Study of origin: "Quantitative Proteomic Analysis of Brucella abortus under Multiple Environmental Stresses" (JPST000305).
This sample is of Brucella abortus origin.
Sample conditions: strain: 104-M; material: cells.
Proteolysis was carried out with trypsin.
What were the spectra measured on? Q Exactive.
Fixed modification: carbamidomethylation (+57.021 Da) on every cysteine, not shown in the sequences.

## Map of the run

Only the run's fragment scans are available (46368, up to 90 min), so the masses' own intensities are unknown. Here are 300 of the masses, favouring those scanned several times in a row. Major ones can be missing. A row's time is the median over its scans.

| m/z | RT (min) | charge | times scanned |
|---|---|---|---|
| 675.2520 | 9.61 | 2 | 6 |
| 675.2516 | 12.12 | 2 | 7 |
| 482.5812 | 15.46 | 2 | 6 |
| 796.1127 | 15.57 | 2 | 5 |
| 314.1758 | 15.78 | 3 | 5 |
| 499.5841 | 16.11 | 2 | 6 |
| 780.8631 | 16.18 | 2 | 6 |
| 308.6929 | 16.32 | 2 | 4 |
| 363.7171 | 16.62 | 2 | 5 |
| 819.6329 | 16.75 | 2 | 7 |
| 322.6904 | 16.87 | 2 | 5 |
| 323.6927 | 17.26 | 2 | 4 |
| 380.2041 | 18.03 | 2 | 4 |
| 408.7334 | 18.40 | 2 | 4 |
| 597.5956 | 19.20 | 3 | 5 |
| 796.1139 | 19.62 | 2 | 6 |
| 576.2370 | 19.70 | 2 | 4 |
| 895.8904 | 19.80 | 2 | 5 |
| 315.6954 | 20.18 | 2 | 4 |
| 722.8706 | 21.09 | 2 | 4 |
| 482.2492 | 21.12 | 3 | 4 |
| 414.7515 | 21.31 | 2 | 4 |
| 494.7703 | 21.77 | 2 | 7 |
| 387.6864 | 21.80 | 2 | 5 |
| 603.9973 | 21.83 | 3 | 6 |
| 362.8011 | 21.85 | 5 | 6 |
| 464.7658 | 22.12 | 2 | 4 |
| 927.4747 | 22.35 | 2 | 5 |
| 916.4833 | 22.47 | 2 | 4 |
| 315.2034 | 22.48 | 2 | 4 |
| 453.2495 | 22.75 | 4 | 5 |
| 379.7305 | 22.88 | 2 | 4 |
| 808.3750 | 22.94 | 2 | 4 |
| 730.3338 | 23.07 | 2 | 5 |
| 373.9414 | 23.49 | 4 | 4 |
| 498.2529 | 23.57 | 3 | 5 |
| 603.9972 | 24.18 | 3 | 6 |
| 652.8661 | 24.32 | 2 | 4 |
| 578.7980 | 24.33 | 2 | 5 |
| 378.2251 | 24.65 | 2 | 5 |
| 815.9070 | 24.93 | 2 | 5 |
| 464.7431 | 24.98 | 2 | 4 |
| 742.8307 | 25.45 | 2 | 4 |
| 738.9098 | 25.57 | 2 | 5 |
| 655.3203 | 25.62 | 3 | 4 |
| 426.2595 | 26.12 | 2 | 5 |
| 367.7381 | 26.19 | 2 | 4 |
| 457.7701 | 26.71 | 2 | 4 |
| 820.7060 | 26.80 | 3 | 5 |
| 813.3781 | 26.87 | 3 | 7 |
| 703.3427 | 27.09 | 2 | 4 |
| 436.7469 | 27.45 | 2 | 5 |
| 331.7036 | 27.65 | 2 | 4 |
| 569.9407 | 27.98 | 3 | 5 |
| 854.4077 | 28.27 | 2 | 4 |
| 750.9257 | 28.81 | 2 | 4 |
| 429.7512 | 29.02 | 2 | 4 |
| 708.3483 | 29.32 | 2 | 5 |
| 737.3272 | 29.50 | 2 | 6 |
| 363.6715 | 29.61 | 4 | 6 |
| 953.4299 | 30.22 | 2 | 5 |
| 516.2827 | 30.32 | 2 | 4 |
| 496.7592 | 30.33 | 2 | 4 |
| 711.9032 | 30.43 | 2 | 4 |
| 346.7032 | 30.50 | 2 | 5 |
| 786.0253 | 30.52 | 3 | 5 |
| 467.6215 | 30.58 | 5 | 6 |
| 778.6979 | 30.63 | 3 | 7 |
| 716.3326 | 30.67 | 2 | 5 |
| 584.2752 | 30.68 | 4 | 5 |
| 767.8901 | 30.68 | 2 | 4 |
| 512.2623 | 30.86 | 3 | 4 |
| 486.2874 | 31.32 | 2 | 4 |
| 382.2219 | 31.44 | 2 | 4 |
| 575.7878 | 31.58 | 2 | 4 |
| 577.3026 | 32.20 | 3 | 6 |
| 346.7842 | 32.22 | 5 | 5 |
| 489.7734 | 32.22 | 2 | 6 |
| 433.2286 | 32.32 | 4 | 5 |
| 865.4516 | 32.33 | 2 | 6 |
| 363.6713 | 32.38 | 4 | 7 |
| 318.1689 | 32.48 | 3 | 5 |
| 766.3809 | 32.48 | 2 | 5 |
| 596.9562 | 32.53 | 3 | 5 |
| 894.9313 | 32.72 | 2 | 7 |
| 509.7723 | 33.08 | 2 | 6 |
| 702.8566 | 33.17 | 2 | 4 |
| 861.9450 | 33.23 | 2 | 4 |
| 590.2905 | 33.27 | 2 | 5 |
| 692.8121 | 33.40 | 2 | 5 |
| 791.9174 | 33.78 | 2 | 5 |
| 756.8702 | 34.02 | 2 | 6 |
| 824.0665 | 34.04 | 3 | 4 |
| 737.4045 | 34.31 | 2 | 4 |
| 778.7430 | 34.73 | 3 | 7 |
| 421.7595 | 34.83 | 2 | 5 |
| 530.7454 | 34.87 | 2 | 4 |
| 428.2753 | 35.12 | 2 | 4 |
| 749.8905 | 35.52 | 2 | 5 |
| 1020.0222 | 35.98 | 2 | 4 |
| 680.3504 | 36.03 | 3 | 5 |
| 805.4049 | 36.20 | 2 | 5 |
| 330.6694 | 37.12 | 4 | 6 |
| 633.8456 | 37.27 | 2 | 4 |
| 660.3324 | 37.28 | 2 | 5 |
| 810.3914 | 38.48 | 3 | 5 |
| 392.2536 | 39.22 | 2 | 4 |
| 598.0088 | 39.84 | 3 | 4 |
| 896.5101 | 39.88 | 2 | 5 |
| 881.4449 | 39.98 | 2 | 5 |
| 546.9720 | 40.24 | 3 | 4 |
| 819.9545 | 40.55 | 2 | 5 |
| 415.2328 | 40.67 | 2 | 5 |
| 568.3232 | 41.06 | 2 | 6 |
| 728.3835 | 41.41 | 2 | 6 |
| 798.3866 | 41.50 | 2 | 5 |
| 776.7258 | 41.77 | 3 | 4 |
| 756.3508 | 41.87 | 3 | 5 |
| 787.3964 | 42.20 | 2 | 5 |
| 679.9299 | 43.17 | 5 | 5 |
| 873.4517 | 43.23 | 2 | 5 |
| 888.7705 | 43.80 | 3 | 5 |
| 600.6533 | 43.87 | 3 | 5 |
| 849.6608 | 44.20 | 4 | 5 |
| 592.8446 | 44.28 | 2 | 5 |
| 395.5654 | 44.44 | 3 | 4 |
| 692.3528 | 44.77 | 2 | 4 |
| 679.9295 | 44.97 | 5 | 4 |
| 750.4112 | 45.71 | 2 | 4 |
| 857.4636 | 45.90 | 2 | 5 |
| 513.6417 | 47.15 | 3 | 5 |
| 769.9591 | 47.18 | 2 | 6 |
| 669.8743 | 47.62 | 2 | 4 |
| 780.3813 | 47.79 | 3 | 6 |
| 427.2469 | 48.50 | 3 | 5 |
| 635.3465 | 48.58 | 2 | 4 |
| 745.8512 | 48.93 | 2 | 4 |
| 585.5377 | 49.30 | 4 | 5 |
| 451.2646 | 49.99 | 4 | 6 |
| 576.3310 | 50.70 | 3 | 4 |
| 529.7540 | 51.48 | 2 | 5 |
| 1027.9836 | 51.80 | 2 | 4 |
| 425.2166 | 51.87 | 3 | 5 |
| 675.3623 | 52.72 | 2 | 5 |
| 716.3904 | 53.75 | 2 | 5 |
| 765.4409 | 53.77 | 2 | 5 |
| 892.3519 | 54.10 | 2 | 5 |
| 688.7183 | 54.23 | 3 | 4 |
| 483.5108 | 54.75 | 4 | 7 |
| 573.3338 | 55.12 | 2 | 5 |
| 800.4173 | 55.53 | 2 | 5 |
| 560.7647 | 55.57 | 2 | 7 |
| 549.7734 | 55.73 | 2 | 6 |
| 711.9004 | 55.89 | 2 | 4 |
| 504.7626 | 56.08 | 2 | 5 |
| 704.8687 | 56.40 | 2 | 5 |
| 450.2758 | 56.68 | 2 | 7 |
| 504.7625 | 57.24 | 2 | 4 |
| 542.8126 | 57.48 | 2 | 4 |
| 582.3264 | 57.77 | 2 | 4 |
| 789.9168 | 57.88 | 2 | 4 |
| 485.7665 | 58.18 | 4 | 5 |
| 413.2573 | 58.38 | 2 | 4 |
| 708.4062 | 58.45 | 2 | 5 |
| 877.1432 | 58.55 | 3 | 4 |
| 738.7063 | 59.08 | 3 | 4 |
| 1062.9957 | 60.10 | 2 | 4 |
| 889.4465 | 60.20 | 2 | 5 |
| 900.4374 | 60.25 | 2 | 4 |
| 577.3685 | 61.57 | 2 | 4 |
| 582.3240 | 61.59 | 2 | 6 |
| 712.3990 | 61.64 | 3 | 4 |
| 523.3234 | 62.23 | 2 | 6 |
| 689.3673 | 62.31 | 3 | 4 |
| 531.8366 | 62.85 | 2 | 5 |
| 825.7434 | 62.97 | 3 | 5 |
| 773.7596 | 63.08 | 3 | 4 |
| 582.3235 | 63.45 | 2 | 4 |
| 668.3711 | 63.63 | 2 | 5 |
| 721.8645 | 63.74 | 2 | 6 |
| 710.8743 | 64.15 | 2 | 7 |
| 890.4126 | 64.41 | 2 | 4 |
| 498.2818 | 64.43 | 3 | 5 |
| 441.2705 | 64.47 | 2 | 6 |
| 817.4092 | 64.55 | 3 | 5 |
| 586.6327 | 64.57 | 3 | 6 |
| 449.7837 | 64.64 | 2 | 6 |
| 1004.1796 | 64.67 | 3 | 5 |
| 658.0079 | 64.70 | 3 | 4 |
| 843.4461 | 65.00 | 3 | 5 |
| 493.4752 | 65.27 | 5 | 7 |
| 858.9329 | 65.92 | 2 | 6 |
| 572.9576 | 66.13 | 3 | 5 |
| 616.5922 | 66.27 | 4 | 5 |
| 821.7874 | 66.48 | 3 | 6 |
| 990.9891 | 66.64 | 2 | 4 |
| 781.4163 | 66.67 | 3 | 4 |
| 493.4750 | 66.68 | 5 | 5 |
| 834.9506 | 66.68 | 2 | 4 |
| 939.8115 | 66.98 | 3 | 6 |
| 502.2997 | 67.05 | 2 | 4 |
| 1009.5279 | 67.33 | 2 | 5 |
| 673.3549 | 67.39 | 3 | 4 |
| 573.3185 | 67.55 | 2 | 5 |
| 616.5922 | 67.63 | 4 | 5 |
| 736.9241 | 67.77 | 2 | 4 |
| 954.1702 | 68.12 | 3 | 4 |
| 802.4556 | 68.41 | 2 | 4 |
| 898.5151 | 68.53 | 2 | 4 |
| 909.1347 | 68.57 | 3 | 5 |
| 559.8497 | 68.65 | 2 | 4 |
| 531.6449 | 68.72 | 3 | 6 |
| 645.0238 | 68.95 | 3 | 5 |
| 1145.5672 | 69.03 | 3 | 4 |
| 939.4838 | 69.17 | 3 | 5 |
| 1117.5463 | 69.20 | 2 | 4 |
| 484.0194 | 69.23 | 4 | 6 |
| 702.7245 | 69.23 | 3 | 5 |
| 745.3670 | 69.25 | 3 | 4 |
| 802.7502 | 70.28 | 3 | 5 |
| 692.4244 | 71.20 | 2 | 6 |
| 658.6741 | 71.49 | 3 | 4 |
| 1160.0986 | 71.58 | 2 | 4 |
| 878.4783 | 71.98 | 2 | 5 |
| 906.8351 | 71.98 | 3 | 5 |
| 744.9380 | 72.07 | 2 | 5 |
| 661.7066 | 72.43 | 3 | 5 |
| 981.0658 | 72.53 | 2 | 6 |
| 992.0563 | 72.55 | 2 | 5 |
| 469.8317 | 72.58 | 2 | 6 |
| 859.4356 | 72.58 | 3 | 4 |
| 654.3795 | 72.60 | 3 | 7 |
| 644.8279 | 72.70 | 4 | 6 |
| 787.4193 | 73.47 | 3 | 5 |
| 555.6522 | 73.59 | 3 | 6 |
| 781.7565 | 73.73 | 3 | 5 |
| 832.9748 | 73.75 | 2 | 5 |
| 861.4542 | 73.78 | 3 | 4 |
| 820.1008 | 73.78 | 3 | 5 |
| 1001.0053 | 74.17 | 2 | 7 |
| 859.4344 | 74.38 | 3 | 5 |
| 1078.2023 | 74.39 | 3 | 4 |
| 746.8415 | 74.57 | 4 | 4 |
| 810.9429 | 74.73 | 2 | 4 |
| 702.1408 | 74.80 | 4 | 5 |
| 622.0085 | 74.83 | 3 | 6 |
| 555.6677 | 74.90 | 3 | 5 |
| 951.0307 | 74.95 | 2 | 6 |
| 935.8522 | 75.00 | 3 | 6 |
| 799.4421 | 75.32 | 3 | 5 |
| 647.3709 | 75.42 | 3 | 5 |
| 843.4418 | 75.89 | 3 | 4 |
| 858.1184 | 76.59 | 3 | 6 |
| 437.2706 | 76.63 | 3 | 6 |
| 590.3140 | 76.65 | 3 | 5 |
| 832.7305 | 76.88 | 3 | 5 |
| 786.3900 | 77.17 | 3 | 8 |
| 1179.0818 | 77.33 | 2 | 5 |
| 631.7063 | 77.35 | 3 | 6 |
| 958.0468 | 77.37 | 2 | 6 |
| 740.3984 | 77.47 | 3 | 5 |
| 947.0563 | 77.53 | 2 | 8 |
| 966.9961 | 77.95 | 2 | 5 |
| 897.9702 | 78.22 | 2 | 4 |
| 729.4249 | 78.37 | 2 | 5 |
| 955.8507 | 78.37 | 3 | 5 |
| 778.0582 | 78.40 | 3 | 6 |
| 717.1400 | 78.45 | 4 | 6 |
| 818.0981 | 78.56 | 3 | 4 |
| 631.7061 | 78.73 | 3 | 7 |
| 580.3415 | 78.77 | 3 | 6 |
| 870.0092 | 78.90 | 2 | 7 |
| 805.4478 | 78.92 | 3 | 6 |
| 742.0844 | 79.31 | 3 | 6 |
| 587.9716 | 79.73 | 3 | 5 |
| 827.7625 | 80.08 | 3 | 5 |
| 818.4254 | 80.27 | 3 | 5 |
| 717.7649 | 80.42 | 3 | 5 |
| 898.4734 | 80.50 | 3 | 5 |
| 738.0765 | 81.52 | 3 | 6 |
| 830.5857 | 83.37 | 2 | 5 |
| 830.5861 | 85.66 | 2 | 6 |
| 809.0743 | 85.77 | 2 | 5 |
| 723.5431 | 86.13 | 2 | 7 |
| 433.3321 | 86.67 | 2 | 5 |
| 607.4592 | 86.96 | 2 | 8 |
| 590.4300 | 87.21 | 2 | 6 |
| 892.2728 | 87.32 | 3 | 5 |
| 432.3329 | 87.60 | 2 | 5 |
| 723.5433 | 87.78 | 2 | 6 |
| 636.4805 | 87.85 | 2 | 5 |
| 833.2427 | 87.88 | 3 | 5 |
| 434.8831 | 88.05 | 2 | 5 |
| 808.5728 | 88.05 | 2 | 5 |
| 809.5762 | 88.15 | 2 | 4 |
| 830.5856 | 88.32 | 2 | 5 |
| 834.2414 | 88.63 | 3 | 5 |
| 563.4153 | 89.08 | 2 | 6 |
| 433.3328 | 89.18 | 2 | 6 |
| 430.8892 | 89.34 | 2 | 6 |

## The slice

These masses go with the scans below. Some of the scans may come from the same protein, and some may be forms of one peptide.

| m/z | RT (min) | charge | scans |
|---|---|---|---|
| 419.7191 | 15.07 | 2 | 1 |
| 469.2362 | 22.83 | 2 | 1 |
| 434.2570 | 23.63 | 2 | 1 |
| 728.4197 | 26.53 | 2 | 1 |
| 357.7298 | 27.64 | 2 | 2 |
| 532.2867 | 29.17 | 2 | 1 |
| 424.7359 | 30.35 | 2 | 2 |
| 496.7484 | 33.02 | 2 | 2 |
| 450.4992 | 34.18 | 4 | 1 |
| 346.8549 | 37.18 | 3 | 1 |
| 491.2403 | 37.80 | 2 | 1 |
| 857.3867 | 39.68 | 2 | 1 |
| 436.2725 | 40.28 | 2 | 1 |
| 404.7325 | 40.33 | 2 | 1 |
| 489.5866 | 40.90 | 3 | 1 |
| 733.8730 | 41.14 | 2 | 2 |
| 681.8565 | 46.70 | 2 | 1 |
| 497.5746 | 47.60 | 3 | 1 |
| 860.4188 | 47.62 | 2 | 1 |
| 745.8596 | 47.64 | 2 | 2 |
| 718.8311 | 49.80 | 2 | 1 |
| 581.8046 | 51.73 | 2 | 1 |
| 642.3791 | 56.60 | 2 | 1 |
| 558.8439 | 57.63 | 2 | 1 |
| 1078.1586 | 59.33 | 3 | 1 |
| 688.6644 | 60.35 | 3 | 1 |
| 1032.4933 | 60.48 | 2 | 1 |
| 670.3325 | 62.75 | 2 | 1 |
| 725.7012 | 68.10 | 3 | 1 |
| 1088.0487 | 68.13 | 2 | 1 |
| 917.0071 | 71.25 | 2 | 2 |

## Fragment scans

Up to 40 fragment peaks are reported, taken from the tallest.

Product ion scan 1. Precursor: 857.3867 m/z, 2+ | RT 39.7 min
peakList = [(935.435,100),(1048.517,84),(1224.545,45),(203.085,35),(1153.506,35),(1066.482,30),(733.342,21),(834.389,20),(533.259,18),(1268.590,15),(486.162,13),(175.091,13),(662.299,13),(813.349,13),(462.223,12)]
Top hit: MAENGYITTAEAEDAK
P(correct): 0.99
Protein: Penicillin-binding protein 1A (BruAb1_0926, Q57DJ4)
What each peak is: 175.091 a2, 203.085 b2, 462.223 y4, 486.162 b5-17, 533.259 y5, 662.299 y6, 733.342 y7, 834.389 y8, 935.435 y9, 1048.517 y10, 1268.590 y12

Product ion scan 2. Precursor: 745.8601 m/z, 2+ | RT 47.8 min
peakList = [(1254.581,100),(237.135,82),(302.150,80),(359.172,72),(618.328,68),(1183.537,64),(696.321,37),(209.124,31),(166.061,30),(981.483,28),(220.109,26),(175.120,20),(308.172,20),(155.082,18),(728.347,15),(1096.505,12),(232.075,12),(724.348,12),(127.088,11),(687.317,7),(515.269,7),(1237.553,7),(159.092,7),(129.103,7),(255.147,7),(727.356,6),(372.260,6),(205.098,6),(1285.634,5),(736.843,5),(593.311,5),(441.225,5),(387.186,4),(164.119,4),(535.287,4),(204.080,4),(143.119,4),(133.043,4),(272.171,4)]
Top hit: VHASDGSLMAEFAR
P(correct): 0.99
Protein: Penicillin-binding protein 1A (BruAb1_0926, Q57DJ4)
What each peak is: 175.120 y1, 237.135 b2, 308.172 b3, 593.311 y5, 687.317 y13-18(2+), 696.321 y13(2+), 724.348 y6, 736.843 precursor-18(2+), 981.483 y9, 1096.505 y10, 1183.537 y11, 1237.553 y12-17, 1254.581 y12

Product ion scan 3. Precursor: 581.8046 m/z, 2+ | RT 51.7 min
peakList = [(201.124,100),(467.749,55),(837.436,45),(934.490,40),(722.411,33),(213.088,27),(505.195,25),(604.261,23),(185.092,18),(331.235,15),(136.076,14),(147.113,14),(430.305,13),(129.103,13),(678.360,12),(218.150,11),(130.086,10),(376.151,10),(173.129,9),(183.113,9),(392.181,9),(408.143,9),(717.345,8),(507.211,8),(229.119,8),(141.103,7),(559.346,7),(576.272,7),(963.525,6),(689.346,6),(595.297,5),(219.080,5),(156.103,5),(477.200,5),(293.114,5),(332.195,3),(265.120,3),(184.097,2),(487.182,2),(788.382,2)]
Top hit: DLPDYEVLAK
P(correct): 0.99
Protein: Penicillin-binding protein 1A (BruAb1_0926, Q57DJ4)
What each peak is: 129.103 y1-18, 130.086 y1-17, 136.076 immonium Y, 147.113 y1, 185.092 int. PD-28, 201.124 a2, 213.088 int. PD, 218.150 y2, 229.119 b2, 265.120 int. YE-28, 293.114 int. YE, 331.235 y3, 376.151 int. PDY, 392.181 int. YEV, 408.143 int. DYE, 430.305 y4, 467.749 y8(2+), 505.195 int. PDYE, 507.211 int. DYEV, 559.346 y5, 576.272 a5, 604.261 b5, 717.345 int. PDYEVL, 722.411 y6, 837.436 y7, 934.490 y8

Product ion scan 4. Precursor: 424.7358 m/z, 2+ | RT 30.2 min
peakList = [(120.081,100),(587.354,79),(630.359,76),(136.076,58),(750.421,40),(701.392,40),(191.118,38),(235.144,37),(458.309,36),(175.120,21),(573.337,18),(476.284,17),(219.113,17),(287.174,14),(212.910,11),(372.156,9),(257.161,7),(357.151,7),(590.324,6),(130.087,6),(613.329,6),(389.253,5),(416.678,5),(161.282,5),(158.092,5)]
Top hit: FAGPSTLR
P(correct): 0.99
Protein: Penicillin-binding protein 1A (BruAb1_0926, Q57DJ4)
What each peak is: 120.081 immonium F, 158.092 y1-17, 175.120 y1, 191.118 a2, 219.113 b2, 287.174 y5(2+), 389.253 y3, 476.284 y4, 573.337 y5, 613.329 y6-17, 630.359 y6, 701.392 y7

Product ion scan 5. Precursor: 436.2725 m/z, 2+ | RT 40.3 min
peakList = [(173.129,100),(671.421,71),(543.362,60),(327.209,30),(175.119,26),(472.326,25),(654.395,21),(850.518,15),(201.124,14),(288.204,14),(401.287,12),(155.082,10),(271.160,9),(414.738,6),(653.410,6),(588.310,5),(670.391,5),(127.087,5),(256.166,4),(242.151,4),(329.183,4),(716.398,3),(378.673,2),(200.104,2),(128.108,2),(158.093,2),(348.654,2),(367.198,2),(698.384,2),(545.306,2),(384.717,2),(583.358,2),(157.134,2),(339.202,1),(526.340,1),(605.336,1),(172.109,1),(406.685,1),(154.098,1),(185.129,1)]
Top hit: SLQAALIR
P(correct): 0.99
Protein: Penicillin-binding protein 1A (BruAb1_0926, Q57DJ4)
What each peak is: 157.134 int. AL-28, 158.093 y1-17, 172.109 int. QA-28, 173.129 a2, 175.119 y1, 185.129 int. AL, 200.104 int. QA, 201.124 b2, 242.151 int. LQ, 256.166 int. AAL, 288.204 y2, 329.183 b3, 401.287 y3, 472.326 y4, 526.340 y5-17, 543.362 y5, 654.395 y6-17, 671.421 y6

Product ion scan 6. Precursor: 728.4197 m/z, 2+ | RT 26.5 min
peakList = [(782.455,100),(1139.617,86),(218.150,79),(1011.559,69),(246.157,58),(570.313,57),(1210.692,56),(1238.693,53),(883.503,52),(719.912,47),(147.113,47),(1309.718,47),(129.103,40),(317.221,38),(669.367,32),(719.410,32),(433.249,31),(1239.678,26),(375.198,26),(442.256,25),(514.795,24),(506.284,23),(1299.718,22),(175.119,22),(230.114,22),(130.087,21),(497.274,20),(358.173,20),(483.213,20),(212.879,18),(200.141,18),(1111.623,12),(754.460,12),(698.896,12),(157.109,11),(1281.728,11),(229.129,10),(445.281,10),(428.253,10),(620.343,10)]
Top hit: RPVGASTITQQVAK
P(correct): 0.99
Protein: Penicillin-binding protein 1A (BruAb1_0926, Q57DJ4)
What each peak is: 129.103 y1-18, 130.087 y1-17, 147.113 y1, 200.141 y2-18, 218.150 y2, 230.114 int. TQ, 317.221 y3, 358.173 int. TQQ, 428.253 y4-17, 433.249 b9-18(2+), 442.256 b9(2+), 445.281 y4, 497.274 b10-18(2+), 506.284 b10(2+), 514.795 y10-18(2+), 570.313 b11(2+), 669.367 b7, 719.410 precursor-18(2+), 719.912 precursor-17(2+), 754.460 a8, 782.455 b8, 883.503 b9, 1011.559 b10, 1111.623 a11, 1139.617 b11, 1210.692 a12, 1238.693 b12, 1281.728 y13-18, 1299.718 y13, 1309.718 b13

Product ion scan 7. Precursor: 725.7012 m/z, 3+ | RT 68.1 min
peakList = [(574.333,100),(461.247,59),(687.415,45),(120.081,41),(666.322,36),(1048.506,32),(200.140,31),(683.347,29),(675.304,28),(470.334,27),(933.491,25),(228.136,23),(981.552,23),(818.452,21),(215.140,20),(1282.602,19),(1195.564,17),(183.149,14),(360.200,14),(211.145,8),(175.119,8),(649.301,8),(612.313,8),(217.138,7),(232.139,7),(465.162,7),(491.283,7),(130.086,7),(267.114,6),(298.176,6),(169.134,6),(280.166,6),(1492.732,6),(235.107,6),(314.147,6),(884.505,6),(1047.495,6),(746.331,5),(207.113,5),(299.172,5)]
Top hit: NIANQAAPLSFDDMILTQGR
P(correct): 0.99
Protein: RepA, replication protein RepA (repA, Q576C7)
What each peak is: 120.081 immonium F, 175.119 y1, 183.149 int. PL-28, 200.140 a2, 207.113 int. SF-28, 211.145 int. PL, 215.140 int. LT, 228.136 b2, 232.139 y2, 235.107 int. SF, 280.166 int. PLS-18, 298.176 int. PLS, 299.172 b3, 314.147 int. ANQ, 360.200 y3, 461.247 y4, 465.162 int. SFDD, 574.333 y5, 612.313 b6, 666.322 b7-17, 675.304 int. PLSFDD, 683.347 b7, 687.415 y6, 818.452 y7, 933.491 y8, 1048.506 y9, 1195.564 y10, 1282.602 y11, 1492.732 y13

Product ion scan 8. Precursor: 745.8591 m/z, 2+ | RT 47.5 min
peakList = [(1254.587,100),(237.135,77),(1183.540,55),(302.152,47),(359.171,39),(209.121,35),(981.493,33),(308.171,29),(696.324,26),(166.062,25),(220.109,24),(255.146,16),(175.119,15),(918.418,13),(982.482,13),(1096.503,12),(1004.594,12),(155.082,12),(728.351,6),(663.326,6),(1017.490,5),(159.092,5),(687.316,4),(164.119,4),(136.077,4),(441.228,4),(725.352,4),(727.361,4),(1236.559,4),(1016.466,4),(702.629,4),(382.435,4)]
The same precursor as scan 2 and at about the same time. The peaks in common include scan 2's b2, b3, y1, y9, y10, y11, y12 and y13(2+).
Top hit: VHASDGSLMAEFAR
P(correct): 0.90
Protein: Penicillin-binding protein 1A (BruAb1_0926, Q57DJ4)
What each peak is: 175.119 y1, 237.135 b2, 308.171 b3, 687.316 y13-18(2+), 696.324 y13(2+), 981.493 y9, 1096.503 y10, 1183.540 y11, 1236.559 y12-18, 1254.587 y12

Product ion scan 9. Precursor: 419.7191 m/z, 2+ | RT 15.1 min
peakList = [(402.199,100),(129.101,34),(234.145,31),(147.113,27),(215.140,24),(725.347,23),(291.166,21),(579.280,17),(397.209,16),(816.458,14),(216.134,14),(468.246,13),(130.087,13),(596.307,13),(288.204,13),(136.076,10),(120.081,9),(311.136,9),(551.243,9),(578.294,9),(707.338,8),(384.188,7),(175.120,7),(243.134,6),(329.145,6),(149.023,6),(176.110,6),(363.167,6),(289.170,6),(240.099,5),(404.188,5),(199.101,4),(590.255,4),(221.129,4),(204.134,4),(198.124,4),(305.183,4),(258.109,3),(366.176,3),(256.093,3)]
Top hit: IEQAYSK
P(correct): 0.99
Protein: Penicillin-binding protein 1A (BruAb1_0926, Q57DJ4)
What each peak is: 129.101 y1-18, 130.087 y1-17, 136.076 immonium Y, 147.113 y1, 215.140 a2, 216.134 y2-18, 234.145 y2, 240.099 int. EQ-18, 243.134 b2, 258.109 int. EQ, 311.136 int. EQA-18, 329.145 int. EQA, 363.167 int. QAY, 397.209 y3, 468.246 y4, 578.294 y5-18, 579.280 y5-17, 596.307 y5, 707.338 y6-18, 725.347 y6

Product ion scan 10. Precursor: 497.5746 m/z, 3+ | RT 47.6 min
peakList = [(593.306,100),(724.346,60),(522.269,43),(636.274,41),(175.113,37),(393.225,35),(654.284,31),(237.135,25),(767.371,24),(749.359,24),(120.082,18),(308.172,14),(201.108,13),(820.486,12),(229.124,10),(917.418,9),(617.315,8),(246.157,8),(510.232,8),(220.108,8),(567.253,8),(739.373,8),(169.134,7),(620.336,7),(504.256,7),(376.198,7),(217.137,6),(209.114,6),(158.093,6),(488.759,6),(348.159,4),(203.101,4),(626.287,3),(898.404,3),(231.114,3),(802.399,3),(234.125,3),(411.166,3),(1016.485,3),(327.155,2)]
The same neutral mass as scan 2, in a different charge state and at about the same time. Shared peaks include that scan's b2, b3, y5 and y6.
Top hit: VHASDGSLMAEFAR
P(correct): 0.99
Protein: Penicillin-binding protein 1A (BruAb1_0926, Q57DJ4)
What each peak is: 120.082 immonium F, 158.093 y1-17, 237.135 b2, 246.157 y2, 308.172 b3, 348.159 int. AEF, 376.198 y3-17, 393.225 y3, 411.166 int. HASD, 504.256 y4-18, 510.232 b5, 522.269 y4, 567.253 b6, 593.306 y5, 626.287 a7, 636.274 b7-18, 654.284 b7, 724.346 y6, 739.373 a8, 749.359 b8-18, 767.371 b8, 898.404 b9

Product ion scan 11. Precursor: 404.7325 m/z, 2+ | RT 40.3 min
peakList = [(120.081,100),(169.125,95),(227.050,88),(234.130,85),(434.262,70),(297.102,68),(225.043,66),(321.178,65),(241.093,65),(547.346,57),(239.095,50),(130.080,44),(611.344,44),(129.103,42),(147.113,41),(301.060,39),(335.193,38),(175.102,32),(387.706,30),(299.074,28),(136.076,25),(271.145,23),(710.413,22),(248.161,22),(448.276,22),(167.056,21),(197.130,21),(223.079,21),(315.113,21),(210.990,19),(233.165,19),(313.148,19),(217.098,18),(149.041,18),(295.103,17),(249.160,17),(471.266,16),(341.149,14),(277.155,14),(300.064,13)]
Top hit: NFLLSSK
P(correct): 0.99
Protein: Penicillin-binding protein 1A (BruAb1_0926, Q57DJ4)
What each peak is: 120.081 immonium F, 129.103 y1-18, 147.113 y1, 321.178 y3, 434.262 y4, 471.266 b4-17, 547.346 y5

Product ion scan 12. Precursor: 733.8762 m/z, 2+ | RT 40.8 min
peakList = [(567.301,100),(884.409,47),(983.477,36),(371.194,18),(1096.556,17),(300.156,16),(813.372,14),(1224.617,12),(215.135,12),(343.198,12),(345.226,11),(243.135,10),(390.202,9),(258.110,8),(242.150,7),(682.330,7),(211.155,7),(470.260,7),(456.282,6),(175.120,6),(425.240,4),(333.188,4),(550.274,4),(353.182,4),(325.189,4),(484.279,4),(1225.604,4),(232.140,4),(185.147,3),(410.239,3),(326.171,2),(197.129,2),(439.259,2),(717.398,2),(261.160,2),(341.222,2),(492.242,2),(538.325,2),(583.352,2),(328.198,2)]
Top hit: LEGALVAMDPHTGR
P(correct): 0.99
Protein: Penicillin-binding protein 1A (BruAb1_0926, Q57DJ4)
What each peak is: 175.120 y1, 232.140 y2, 242.150 int. GAL, 243.135 b2, 258.110 int. EGA, 300.156 b3, 333.188 y3, 341.222 int. GALV, 343.198 a4, 353.182 b4-18, 371.194 b4, 456.282 a5, 484.279 b5, 492.242 y9(2+), 550.274 y5-17, 567.301 y5, 583.352 b6, 682.330 y6, 813.372 y7, 884.409 y8, 983.477 y9, 1096.556 y10, 1224.617 y12

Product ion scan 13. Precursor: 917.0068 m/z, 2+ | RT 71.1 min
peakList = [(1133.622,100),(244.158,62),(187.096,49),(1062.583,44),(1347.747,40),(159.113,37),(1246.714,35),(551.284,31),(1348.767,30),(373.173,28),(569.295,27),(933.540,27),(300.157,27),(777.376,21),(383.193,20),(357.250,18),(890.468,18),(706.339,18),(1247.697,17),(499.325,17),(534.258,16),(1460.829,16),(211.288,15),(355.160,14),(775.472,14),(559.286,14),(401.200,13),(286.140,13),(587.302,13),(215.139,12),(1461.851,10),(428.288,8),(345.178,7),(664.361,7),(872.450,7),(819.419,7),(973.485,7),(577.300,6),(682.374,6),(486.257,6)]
Top hit: SVGELTIAESAYLAALPK
P(correct): 0.99
Protein: Penicillin-binding protein 1A (BruAb1_0926, Q57DJ4)
What each peak is: 159.113 a2, 215.139 int. LT, 286.140 int. VGE, 300.157 int. GEL, 345.178 a4, 355.160 b4-18, 357.250 y3, 373.173 b4, 401.200 int. GELT, 428.288 y4, 486.257 b5, 499.325 y5, 569.295 b6-18, 587.302 b6, 682.374 b7-18, 775.472 y7, 933.540 y9, 1062.583 y10, 1133.622 y11, 1246.714 y12, 1347.747 y13, 1460.829 y14

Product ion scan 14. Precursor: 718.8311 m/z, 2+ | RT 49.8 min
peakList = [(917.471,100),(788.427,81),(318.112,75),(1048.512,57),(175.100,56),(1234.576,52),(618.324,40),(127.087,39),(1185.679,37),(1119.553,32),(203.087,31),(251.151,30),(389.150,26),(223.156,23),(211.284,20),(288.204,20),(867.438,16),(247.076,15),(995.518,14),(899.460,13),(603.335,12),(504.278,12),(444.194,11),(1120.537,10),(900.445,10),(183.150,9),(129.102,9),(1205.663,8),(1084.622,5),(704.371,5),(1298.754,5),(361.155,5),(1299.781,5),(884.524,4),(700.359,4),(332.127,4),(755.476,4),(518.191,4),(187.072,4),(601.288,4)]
Top hit: AMDAMEAVNSEIR
P(correct): 0.99
Protein: RepA, replication protein RepA (repA, Q576C7)
What each peak is: 187.072 int. DA, 203.087 b2, 247.076 int. MD, 288.204 y2, 318.112 b3, 332.127 int. AME, 361.155 a4, 389.150 b4, 504.278 y4, 618.324 y5, 700.359 y6-17, 788.427 y7, 899.460 y8-18, 900.445 y8-17, 917.471 y8, 1048.512 y9, 1119.553 y10, 1234.576 y11

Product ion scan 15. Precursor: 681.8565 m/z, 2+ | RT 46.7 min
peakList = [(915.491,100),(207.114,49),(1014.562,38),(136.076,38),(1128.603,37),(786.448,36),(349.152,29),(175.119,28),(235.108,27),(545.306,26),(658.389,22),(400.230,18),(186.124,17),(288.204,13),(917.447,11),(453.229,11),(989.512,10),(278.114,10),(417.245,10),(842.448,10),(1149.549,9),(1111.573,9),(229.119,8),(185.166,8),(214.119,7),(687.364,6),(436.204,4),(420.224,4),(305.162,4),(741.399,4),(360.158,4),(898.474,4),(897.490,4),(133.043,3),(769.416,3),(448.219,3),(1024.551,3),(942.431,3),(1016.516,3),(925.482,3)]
Top hit: AYNVEQIQELR
P(correct): 0.99
Protein: RepA, replication protein RepA (repA, Q576C7)
What each peak is: 136.076 immonium Y, 175.119 y1, 186.124 int. NV-28, 207.114 a2, 214.119 int. NV, 229.119 int. VE, 235.108 b2, 278.114 int. YN, 288.204 y2, 349.152 b3, 417.245 y3, 420.224 a4, 448.219 b4, 545.306 y4, 658.389 y5, 769.416 y6-17, 786.448 y6, 915.491 y7, 1014.562 y8, 1111.573 y9-17, 1128.603 y9
Another precursor seems to contribute: VLCFTNNIPQR, 2+, precursor 681.36. Ions: 400.230 y3, 741.399 y6, 842.448 y7, 989.512 y8, 1149.549 y9

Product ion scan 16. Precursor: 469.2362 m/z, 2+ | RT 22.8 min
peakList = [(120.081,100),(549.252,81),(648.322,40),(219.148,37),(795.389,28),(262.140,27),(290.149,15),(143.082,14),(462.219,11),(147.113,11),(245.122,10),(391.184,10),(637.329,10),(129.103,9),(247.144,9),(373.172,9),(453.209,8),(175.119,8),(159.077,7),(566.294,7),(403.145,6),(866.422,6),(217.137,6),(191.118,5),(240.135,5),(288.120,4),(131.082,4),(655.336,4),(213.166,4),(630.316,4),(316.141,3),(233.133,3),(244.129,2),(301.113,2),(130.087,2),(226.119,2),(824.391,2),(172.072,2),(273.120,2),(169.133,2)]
Top hit: AAFVSAEDK
P(correct): 0.99
Protein: Penicillin-binding protein 1A (BruAb1_0926, Q57DJ4)
What each peak is: 120.081 immonium F, 129.103 y1-18, 130.087 y1-17, 131.082 int. SA-28, 143.082 b2, 147.113 y1, 159.077 int. SA, 219.148 int. FV-28, 244.129 y2-18, 247.144 int. FV, 262.140 y2, 288.120 int. SAE, 290.149 b3, 373.172 y3-18, 391.184 y3, 403.145 int. SAED, 462.219 y4, 549.252 y5, 630.316 y6-18, 648.322 y6, 795.389 y7, 866.422 y8

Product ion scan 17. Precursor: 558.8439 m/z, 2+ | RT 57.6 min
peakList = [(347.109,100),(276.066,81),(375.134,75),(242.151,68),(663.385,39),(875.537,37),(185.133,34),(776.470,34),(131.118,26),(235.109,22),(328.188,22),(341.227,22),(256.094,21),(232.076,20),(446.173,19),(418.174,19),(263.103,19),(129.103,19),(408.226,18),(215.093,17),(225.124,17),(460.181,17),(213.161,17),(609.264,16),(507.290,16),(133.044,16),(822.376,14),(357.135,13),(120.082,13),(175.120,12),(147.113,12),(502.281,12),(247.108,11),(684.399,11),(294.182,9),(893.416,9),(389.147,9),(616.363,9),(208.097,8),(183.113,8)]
Top hit: LQVIGVVNFK
P(correct): 0.99
Protein: RepA, replication protein RepA (repA, Q576C7)
What each peak is: 120.082 immonium F, 129.103 y1-18, 147.113 y1, 225.124 b2-17, 242.151 b2, 294.182 y2, 408.226 y3, 507.290 y4, 663.385 y6, 776.470 y7, 875.537 y8

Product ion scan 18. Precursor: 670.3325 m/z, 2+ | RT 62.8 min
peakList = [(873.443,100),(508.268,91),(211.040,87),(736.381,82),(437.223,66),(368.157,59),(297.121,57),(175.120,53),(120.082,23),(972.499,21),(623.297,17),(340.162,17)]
Top hit: (-17.03)-QAGGAVHLDWFR
P(correct): 0.99
Protein: RepA, replication protein RepA (repA, Q576C7)
What each peak is: 120.082 immonium F, 175.120 y1, 297.121 b4, 340.162 a5, 368.157 b5, 437.223 y6(2+), 508.268 y3, 623.297 y4, 736.381 y5, 873.443 y6, 972.499 y7

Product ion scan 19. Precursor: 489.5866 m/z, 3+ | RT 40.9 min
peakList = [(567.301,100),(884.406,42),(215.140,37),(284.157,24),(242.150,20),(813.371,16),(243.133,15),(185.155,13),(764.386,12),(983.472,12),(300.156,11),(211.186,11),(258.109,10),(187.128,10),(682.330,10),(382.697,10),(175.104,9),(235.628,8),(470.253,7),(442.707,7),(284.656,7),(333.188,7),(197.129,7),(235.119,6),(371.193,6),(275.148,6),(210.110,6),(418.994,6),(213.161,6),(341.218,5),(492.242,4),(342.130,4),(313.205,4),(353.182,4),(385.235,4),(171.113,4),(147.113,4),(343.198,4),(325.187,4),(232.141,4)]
The same neutral mass as scan 12, in a different charge state and at about the same time. The peaks in common include scan 12's y2, y3, y5, y6, y7, y8, y9 and y9(2+).
Top hit: LEGALVAMDPHTGR
P(correct): 0.99
Protein: Penicillin-binding protein 1A (BruAb1_0926, Q57DJ4)
What each peak is: 171.113 int. VA, 213.161 int. LV, 215.140 a2, 232.141 y2, 235.119 int. PH, 235.628 y4(2+), 242.150 int. GAL, 243.133 b2, 258.109 int. EGA, 275.148 y5-18(2+), 284.157 y5(2+), 300.156 b3, 333.188 y3, 341.218 int. GALV, 343.198 a4, 353.182 b4-18, 371.193 b4, 442.707 y8(2+), 470.253 y4, 492.242 y9(2+), 567.301 y5, 682.330 y6, 813.371 y7, 884.406 y8, 983.472 y9

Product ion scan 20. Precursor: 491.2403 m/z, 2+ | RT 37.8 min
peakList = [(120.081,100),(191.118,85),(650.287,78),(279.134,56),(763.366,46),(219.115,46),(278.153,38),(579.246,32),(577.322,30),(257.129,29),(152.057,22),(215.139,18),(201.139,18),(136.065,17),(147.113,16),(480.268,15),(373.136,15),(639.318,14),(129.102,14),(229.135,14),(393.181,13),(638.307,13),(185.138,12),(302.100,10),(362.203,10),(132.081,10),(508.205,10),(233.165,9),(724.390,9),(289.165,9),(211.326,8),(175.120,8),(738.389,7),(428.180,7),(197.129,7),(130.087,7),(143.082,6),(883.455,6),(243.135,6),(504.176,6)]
Top hit: AFIAADDMK
P(correct): 0.99
Protein: Penicillin-binding protein 1A (BruAb1_0926, Q57DJ4)
What each peak is: 120.081 immonium F, 129.102 y1-18, 130.087 y1-17, 143.082 int. AA, 147.113 y1, 191.118 a2, 219.115 b2, 278.153 y2, 302.100 int. ADD, 373.136 int. AADD, 393.181 y3, 508.205 y4, 579.246 y5, 650.287 y6, 763.366 y7

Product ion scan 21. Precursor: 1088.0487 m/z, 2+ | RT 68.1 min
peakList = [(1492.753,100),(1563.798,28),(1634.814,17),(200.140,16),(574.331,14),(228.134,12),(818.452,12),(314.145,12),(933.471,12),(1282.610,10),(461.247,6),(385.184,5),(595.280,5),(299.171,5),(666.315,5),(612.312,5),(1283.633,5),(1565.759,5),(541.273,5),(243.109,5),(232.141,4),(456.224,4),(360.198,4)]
The same neutral mass as scan 7, in a different charge state and at about the same time. Shared peaks include that scan's y2, y3, y4, y5, y7, y8, y11 and y13.
Top hit: NIANQAAPLSFDDMILTQGR
P(correct): 0.99
Protein: RepA, replication protein RepA (repA, Q576C7)
What each peak is: 200.140 a2, 228.134 b2, 232.141 y2, 243.109 int. NQ, 299.171 b3, 314.145 int. ANQ, 360.198 y3, 385.184 int. ANQA, 461.247 y4, 541.273 b5, 574.331 y5, 595.280 b6-17, 612.312 b6, 666.315 b7-17, 818.452 y7, 933.471 y8, 1282.610 y11, 1492.753 y13, 1563.798 y14, 1634.814 y15

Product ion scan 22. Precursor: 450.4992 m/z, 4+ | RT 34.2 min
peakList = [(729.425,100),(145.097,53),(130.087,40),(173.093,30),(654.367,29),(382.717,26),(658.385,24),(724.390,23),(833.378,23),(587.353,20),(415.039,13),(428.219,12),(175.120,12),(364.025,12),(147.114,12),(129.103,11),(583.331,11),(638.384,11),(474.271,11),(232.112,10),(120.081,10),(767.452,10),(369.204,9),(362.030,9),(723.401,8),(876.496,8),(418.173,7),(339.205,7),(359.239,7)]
Top hit: TTTAAHLAQHLALTGHR
P(correct): 0.90
Protein: RepA, replication protein RepA (repA, Q576C7)
What each peak is: 175.120 y1, 428.219 b5-18, 583.331 y5, 654.367 y6, 767.452 y7
Another precursor seems to contribute: TAAALDAIR, 2+, precursor 451.26. Ions: 173.093 b2, 359.239 y3, 587.353 y5, 658.385 y6, 729.425 y7

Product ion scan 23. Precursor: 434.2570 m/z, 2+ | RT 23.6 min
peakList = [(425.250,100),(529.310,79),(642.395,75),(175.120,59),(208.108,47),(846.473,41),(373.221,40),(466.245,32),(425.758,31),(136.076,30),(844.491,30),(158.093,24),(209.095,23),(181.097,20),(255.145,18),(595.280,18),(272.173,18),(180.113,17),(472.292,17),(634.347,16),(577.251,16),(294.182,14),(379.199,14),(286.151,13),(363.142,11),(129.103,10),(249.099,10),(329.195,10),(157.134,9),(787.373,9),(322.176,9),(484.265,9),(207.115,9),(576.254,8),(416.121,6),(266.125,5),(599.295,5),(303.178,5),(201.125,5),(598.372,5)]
Top hit: QPLGVTPR
P(correct): 0.99
Protein: Penicillin-binding protein 1A (BruAb1_0926, Q57DJ4)
What each peak is: 158.093 y1-17, 175.120 y1, 201.125 int. VT, 208.108 b2-18, 209.095 b2-17, 255.145 y2-17, 272.173 y2, 322.176 b3-17, 373.221 y3, 379.199 b4-17, 425.250 precursor-18(2+), 472.292 y4, 529.310 y5, 642.395 y6

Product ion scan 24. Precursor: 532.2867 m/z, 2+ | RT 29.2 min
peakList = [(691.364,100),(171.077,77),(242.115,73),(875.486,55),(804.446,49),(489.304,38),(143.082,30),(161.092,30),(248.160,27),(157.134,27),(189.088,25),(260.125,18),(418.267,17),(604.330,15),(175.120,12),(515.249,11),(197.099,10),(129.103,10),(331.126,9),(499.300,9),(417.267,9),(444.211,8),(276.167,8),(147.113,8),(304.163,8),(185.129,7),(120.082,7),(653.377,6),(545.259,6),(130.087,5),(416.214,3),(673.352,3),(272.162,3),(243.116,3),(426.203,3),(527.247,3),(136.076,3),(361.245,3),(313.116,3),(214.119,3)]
Top hit: STAISDAGLTK
P(correct): 0.99
Protein: RepA, replication protein RepA (repA, Q576C7)
What each peak is: 129.103 y1-18, 130.087 y1-17, 147.113 y1, 157.134 int. AI-28, 161.092 a2, 171.077 b2-18, 185.129 int. AI, 189.088 b2, 242.115 b3-18, 248.160 y2, 260.125 b3, 272.162 int. AIS, 331.126 int. SDAG, 361.245 y3, 418.267 y4, 489.304 y5, 604.330 y6, 673.352 y7-18, 691.364 y7, 804.446 y8, 875.486 y9

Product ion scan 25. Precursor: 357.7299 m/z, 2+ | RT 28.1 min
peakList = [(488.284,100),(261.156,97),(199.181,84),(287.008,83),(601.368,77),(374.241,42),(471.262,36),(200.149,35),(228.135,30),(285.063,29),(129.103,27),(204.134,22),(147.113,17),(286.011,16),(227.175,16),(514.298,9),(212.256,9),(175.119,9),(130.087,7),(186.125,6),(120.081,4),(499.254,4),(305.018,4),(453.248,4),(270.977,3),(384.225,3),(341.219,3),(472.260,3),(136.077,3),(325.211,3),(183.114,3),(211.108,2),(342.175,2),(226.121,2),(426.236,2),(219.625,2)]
Top hit: IINIGGK
P(correct): 0.99
Protein: Penicillin-binding protein 1A (BruAb1_0926, Q57DJ4)
What each peak is: 129.103 y1-18, 130.087 y1-17, 147.113 y1, 186.125 y2-18, 199.181 a2, 204.134 y2, 227.175 b2, 228.135 int. IN, 261.156 y3, 341.219 b3, 342.175 int. NIGG, 374.241 y4, 471.262 y5-17, 488.284 y5, 601.368 y6

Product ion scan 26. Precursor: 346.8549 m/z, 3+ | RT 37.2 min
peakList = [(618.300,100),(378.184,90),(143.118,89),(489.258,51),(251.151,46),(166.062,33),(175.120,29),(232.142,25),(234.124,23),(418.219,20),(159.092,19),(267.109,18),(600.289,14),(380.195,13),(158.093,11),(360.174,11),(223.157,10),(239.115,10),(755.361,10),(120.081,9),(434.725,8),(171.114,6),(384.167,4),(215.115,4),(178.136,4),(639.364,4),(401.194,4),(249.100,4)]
Top hit: GLIHEAWGR
P(correct): 0.99
Protein: RepA, replication protein RepA (repA, Q576C7)
What each peak is: 143.118 a2, 158.093 y1-17, 159.092 immonium W, 171.114 b2, 175.120 y1, 215.115 y2-17, 223.157 int. IH-28, 232.142 y2, 239.115 int. HE-28, 249.100 int. HE-18, 251.151 int. IH, 267.109 int. HE, 378.184 y6(2+), 380.195 int. IHE, 401.194 y3-17, 418.219 y3, 434.725 y7(2+), 489.258 y4, 600.289 y5-18, 618.300 y5, 755.361 y6

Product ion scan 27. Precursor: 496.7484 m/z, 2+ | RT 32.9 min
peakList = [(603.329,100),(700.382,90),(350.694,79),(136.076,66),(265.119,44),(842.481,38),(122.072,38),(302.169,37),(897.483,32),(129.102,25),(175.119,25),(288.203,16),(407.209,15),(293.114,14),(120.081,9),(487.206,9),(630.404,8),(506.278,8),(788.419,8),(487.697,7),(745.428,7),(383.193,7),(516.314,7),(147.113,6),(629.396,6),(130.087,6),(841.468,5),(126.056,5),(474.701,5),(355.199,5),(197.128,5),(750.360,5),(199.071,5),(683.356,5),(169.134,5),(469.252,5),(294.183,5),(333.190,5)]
Top hit: YEPPVMTR
P(correct): 0.99
Protein: Penicillin-binding protein 1A (BruAb1_0926, Q57DJ4)
What each peak is: 136.076 immonium Y, 169.134 int. PV-28, 175.119 y1, 197.128 int. PV, 265.119 a2, 293.114 b2, 294.183 int. PPV, 302.169 y5(2+), 350.694 y6(2+), 407.209 y3, 506.278 y4, 603.329 y5, 683.356 y6-17, 700.382 y6

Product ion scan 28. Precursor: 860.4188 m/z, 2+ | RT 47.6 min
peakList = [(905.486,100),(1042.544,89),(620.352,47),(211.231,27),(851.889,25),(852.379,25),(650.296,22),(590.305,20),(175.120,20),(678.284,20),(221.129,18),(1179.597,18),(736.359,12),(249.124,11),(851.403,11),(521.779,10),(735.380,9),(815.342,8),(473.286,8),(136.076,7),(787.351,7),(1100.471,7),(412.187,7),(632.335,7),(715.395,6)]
Top hit: TFYEHHGLDFGGLAR
P(correct): 0.99
Protein: Penicillin-binding protein 1A (BruAb1_0926, Q57DJ4)
What each peak is: 136.076 immonium Y, 175.120 y1, 221.129 a2, 249.124 b2, 412.187 b3, 473.286 y5, 521.779 y10(2+), 590.305 y11(2+), 620.352 y6, 650.296 a5, 678.284 b5, 735.380 y7, 736.359 y13(2+), 787.351 a6, 815.342 b6, 851.403 precursor-18(2+), 905.486 y9, 1042.544 y10, 1100.471 b9, 1179.597 y11

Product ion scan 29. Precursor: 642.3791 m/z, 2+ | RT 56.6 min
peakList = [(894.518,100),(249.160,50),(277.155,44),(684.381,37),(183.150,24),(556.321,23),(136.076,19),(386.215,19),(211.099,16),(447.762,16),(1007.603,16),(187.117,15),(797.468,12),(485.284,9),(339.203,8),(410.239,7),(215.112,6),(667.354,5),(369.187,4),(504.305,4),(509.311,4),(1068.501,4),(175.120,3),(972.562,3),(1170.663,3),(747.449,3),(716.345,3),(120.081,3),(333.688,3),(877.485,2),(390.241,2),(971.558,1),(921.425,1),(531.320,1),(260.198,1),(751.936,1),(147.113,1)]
Top hit: LYLPIQAVPNR
P(correct): 0.99
Protein: Penicillin-binding protein 1A (BruAb1_0926, Q57DJ4)
What each peak is: 136.076 immonium Y, 175.120 y1, 249.160 a2, 277.155 b2, 339.203 int. PIQ, 369.187 y3-17, 386.215 y3, 390.241 b3, 410.239 int. PIQA, 447.762 y8(2+), 485.284 y4, 504.305 y9(2+), 509.311 int. PIQAV, 556.321 y5, 667.354 y6-17, 684.381 y6, 797.468 y7, 877.485 y8-17, 894.518 y8, 1007.603 y9, 1170.663 y10

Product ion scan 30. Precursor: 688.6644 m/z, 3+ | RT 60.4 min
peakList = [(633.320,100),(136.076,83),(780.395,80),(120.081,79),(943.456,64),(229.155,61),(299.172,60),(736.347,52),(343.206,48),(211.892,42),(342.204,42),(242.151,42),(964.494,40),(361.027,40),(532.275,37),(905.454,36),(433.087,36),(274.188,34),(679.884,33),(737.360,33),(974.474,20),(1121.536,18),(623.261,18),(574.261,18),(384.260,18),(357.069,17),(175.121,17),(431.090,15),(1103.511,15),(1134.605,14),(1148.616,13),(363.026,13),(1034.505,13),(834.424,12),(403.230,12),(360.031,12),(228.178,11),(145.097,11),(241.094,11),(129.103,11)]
Top hit: TATHYLFASEYFTEEVR
P(correct): 0.99
Protein: Penicillin-binding protein 1A (BruAb1_0926, Q57DJ4)
What each peak is: 120.081 immonium F, 136.076 immonium Y, 145.097 a2, 175.121 y1, 274.188 y2, 403.230 y3, 532.275 y4, 574.261 b5, 633.320 y5, 737.360 y12-17(2+), 780.395 y6, 834.424 b7, 905.454 b8, 943.456 y7, 974.474 b9-18, 1103.511 b10-18, 1121.536 b10

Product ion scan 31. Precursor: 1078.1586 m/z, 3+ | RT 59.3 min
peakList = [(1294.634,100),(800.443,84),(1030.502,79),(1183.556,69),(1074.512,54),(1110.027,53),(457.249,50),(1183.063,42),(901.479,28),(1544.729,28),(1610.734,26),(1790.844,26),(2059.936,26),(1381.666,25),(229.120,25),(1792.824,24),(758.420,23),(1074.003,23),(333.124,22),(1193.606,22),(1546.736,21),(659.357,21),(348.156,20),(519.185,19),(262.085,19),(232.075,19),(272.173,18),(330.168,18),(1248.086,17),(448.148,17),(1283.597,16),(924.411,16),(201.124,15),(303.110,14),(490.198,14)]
Top hit: not identified

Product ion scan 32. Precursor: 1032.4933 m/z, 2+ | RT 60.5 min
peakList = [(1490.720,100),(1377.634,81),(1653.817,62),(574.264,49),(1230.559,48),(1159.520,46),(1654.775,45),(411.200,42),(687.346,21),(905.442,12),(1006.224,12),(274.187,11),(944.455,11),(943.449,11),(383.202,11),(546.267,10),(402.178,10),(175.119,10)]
The same neutral mass as scan 30, in a different charge state and at about the same time. The peaks in common include scan 30's b5, b8, y1, y2 and y7.
Top hit: TATHYLFASEYFTEEVR
P(correct): 0.99
Protein: Penicillin-binding protein 1A (BruAb1_0926, Q57DJ4)
What each peak is: 175.119 y1, 274.187 y2, 383.202 a4, 402.178 int. THY, 411.200 b4, 546.267 a5, 574.264 b5, 687.346 b6, 905.442 b8, 943.449 y7, 944.455 y7 iso1, 1159.520 y9, 1230.559 y10, 1377.634 y11, 1490.720 y12

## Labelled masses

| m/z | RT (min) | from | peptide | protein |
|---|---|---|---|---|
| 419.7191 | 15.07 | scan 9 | IEQAYSK | Penicillin-binding protein 1A (Q57DJ4) |
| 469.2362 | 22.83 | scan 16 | AAFVSAEDK | Penicillin-binding protein 1A (Q57DJ4) |
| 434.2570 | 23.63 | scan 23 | QPLGVTPR | Penicillin-binding protein 1A (Q57DJ4) |
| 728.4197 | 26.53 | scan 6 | RPVGASTITQQVAK | Penicillin-binding protein 1A (Q57DJ4) |
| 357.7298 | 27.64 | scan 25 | IINIGGK | Penicillin-binding protein 1A (Q57DJ4) |
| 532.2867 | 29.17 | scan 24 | STAISDAGLTK | repA |
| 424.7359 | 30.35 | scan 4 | FAGPSTLR | Penicillin-binding protein 1A (Q57DJ4) |
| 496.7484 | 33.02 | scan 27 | YEPPVMTR | Penicillin-binding protein 1A (Q57DJ4) |
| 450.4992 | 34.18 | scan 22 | TTTAAHLAQHLALTGHR | repA |
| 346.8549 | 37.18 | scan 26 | GLIHEAWGR | repA |
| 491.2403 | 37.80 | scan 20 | AFIAADDMK | Penicillin-binding protein 1A (Q57DJ4) |
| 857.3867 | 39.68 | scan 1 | MAENGYITTAEAEDAK | Penicillin-binding protein 1A (Q57DJ4) |
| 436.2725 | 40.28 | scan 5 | SLQAALIR | Penicillin-binding protein 1A (Q57DJ4) |
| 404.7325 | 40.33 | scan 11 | NFLLSSK | Penicillin-binding protein 1A (Q57DJ4) |
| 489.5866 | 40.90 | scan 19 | LEGALVAMDPHTGR | Penicillin-binding protein 1A (Q57DJ4) |
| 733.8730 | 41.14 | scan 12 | LEGALVAMDPHTGR | Penicillin-binding protein 1A (Q57DJ4) |
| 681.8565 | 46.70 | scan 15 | AYNVEQIQELR | repA |
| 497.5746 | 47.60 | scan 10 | VHASDGSLMAEFAR | Penicillin-binding protein 1A (Q57DJ4) |
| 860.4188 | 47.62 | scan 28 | TFYEHHGLDFGGLAR | Penicillin-binding protein 1A (Q57DJ4) |
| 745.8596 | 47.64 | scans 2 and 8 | VHASDGSLMAEFAR | Penicillin-binding protein 1A (Q57DJ4) |
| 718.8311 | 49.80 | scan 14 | AMDAMEAVNSEIR | repA |
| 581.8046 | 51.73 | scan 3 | DLPDYEVLAK | Penicillin-binding protein 1A (Q57DJ4) |
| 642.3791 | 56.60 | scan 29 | LYLPIQAVPNR | Penicillin-binding protein 1A (Q57DJ4) |
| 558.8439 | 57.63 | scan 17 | LQVIGVVNFK | repA |
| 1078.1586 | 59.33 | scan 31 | unassigned | - |
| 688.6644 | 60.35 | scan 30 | TATHYLFASEYFTEEVR | Penicillin-binding protein 1A (Q57DJ4) |
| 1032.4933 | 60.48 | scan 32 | TATHYLFASEYFTEEVR | Penicillin-binding protein 1A (Q57DJ4) |
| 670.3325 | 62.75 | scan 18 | (-17.03)-QAGGAVHLDWFR | repA |
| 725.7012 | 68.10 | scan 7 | NIANQAAPLSFDDMILTQGR | repA |
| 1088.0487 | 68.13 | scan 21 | NIANQAAPLSFDDMILTQGR | repA |
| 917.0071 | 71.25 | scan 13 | SVGELTIAESAYLAALPK | Penicillin-binding protein 1A (Q57DJ4) |

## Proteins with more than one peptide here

- Scans 1, 2, 3, 4, 5, 6, 8, 9, 10, 11, 12, 13, 16, 19, 20, 23, 25, 27, 28, 29, 30 and 32: 18 peptides of Penicillin-binding protein 1A (BruAb1_0926, Q57DJ4). These scans cover residues 33-64, 68-78, 81-104, 118-138, 154-160, 191-208, 233-248, 250-274, 308-315, 385-393, 398-404, 439-452 and 525-532 of its 819 residues.
- Scans 7, 14, 15, 17, 18, 21, 22, 24 and 26: 8 peptides of RepA, replication protein RepA (repA, Q576C7). These scans cover residues 2-21, 83-93, 117-126, 132-148, 300-311, 347-357 and 376-397 of its 397 residues.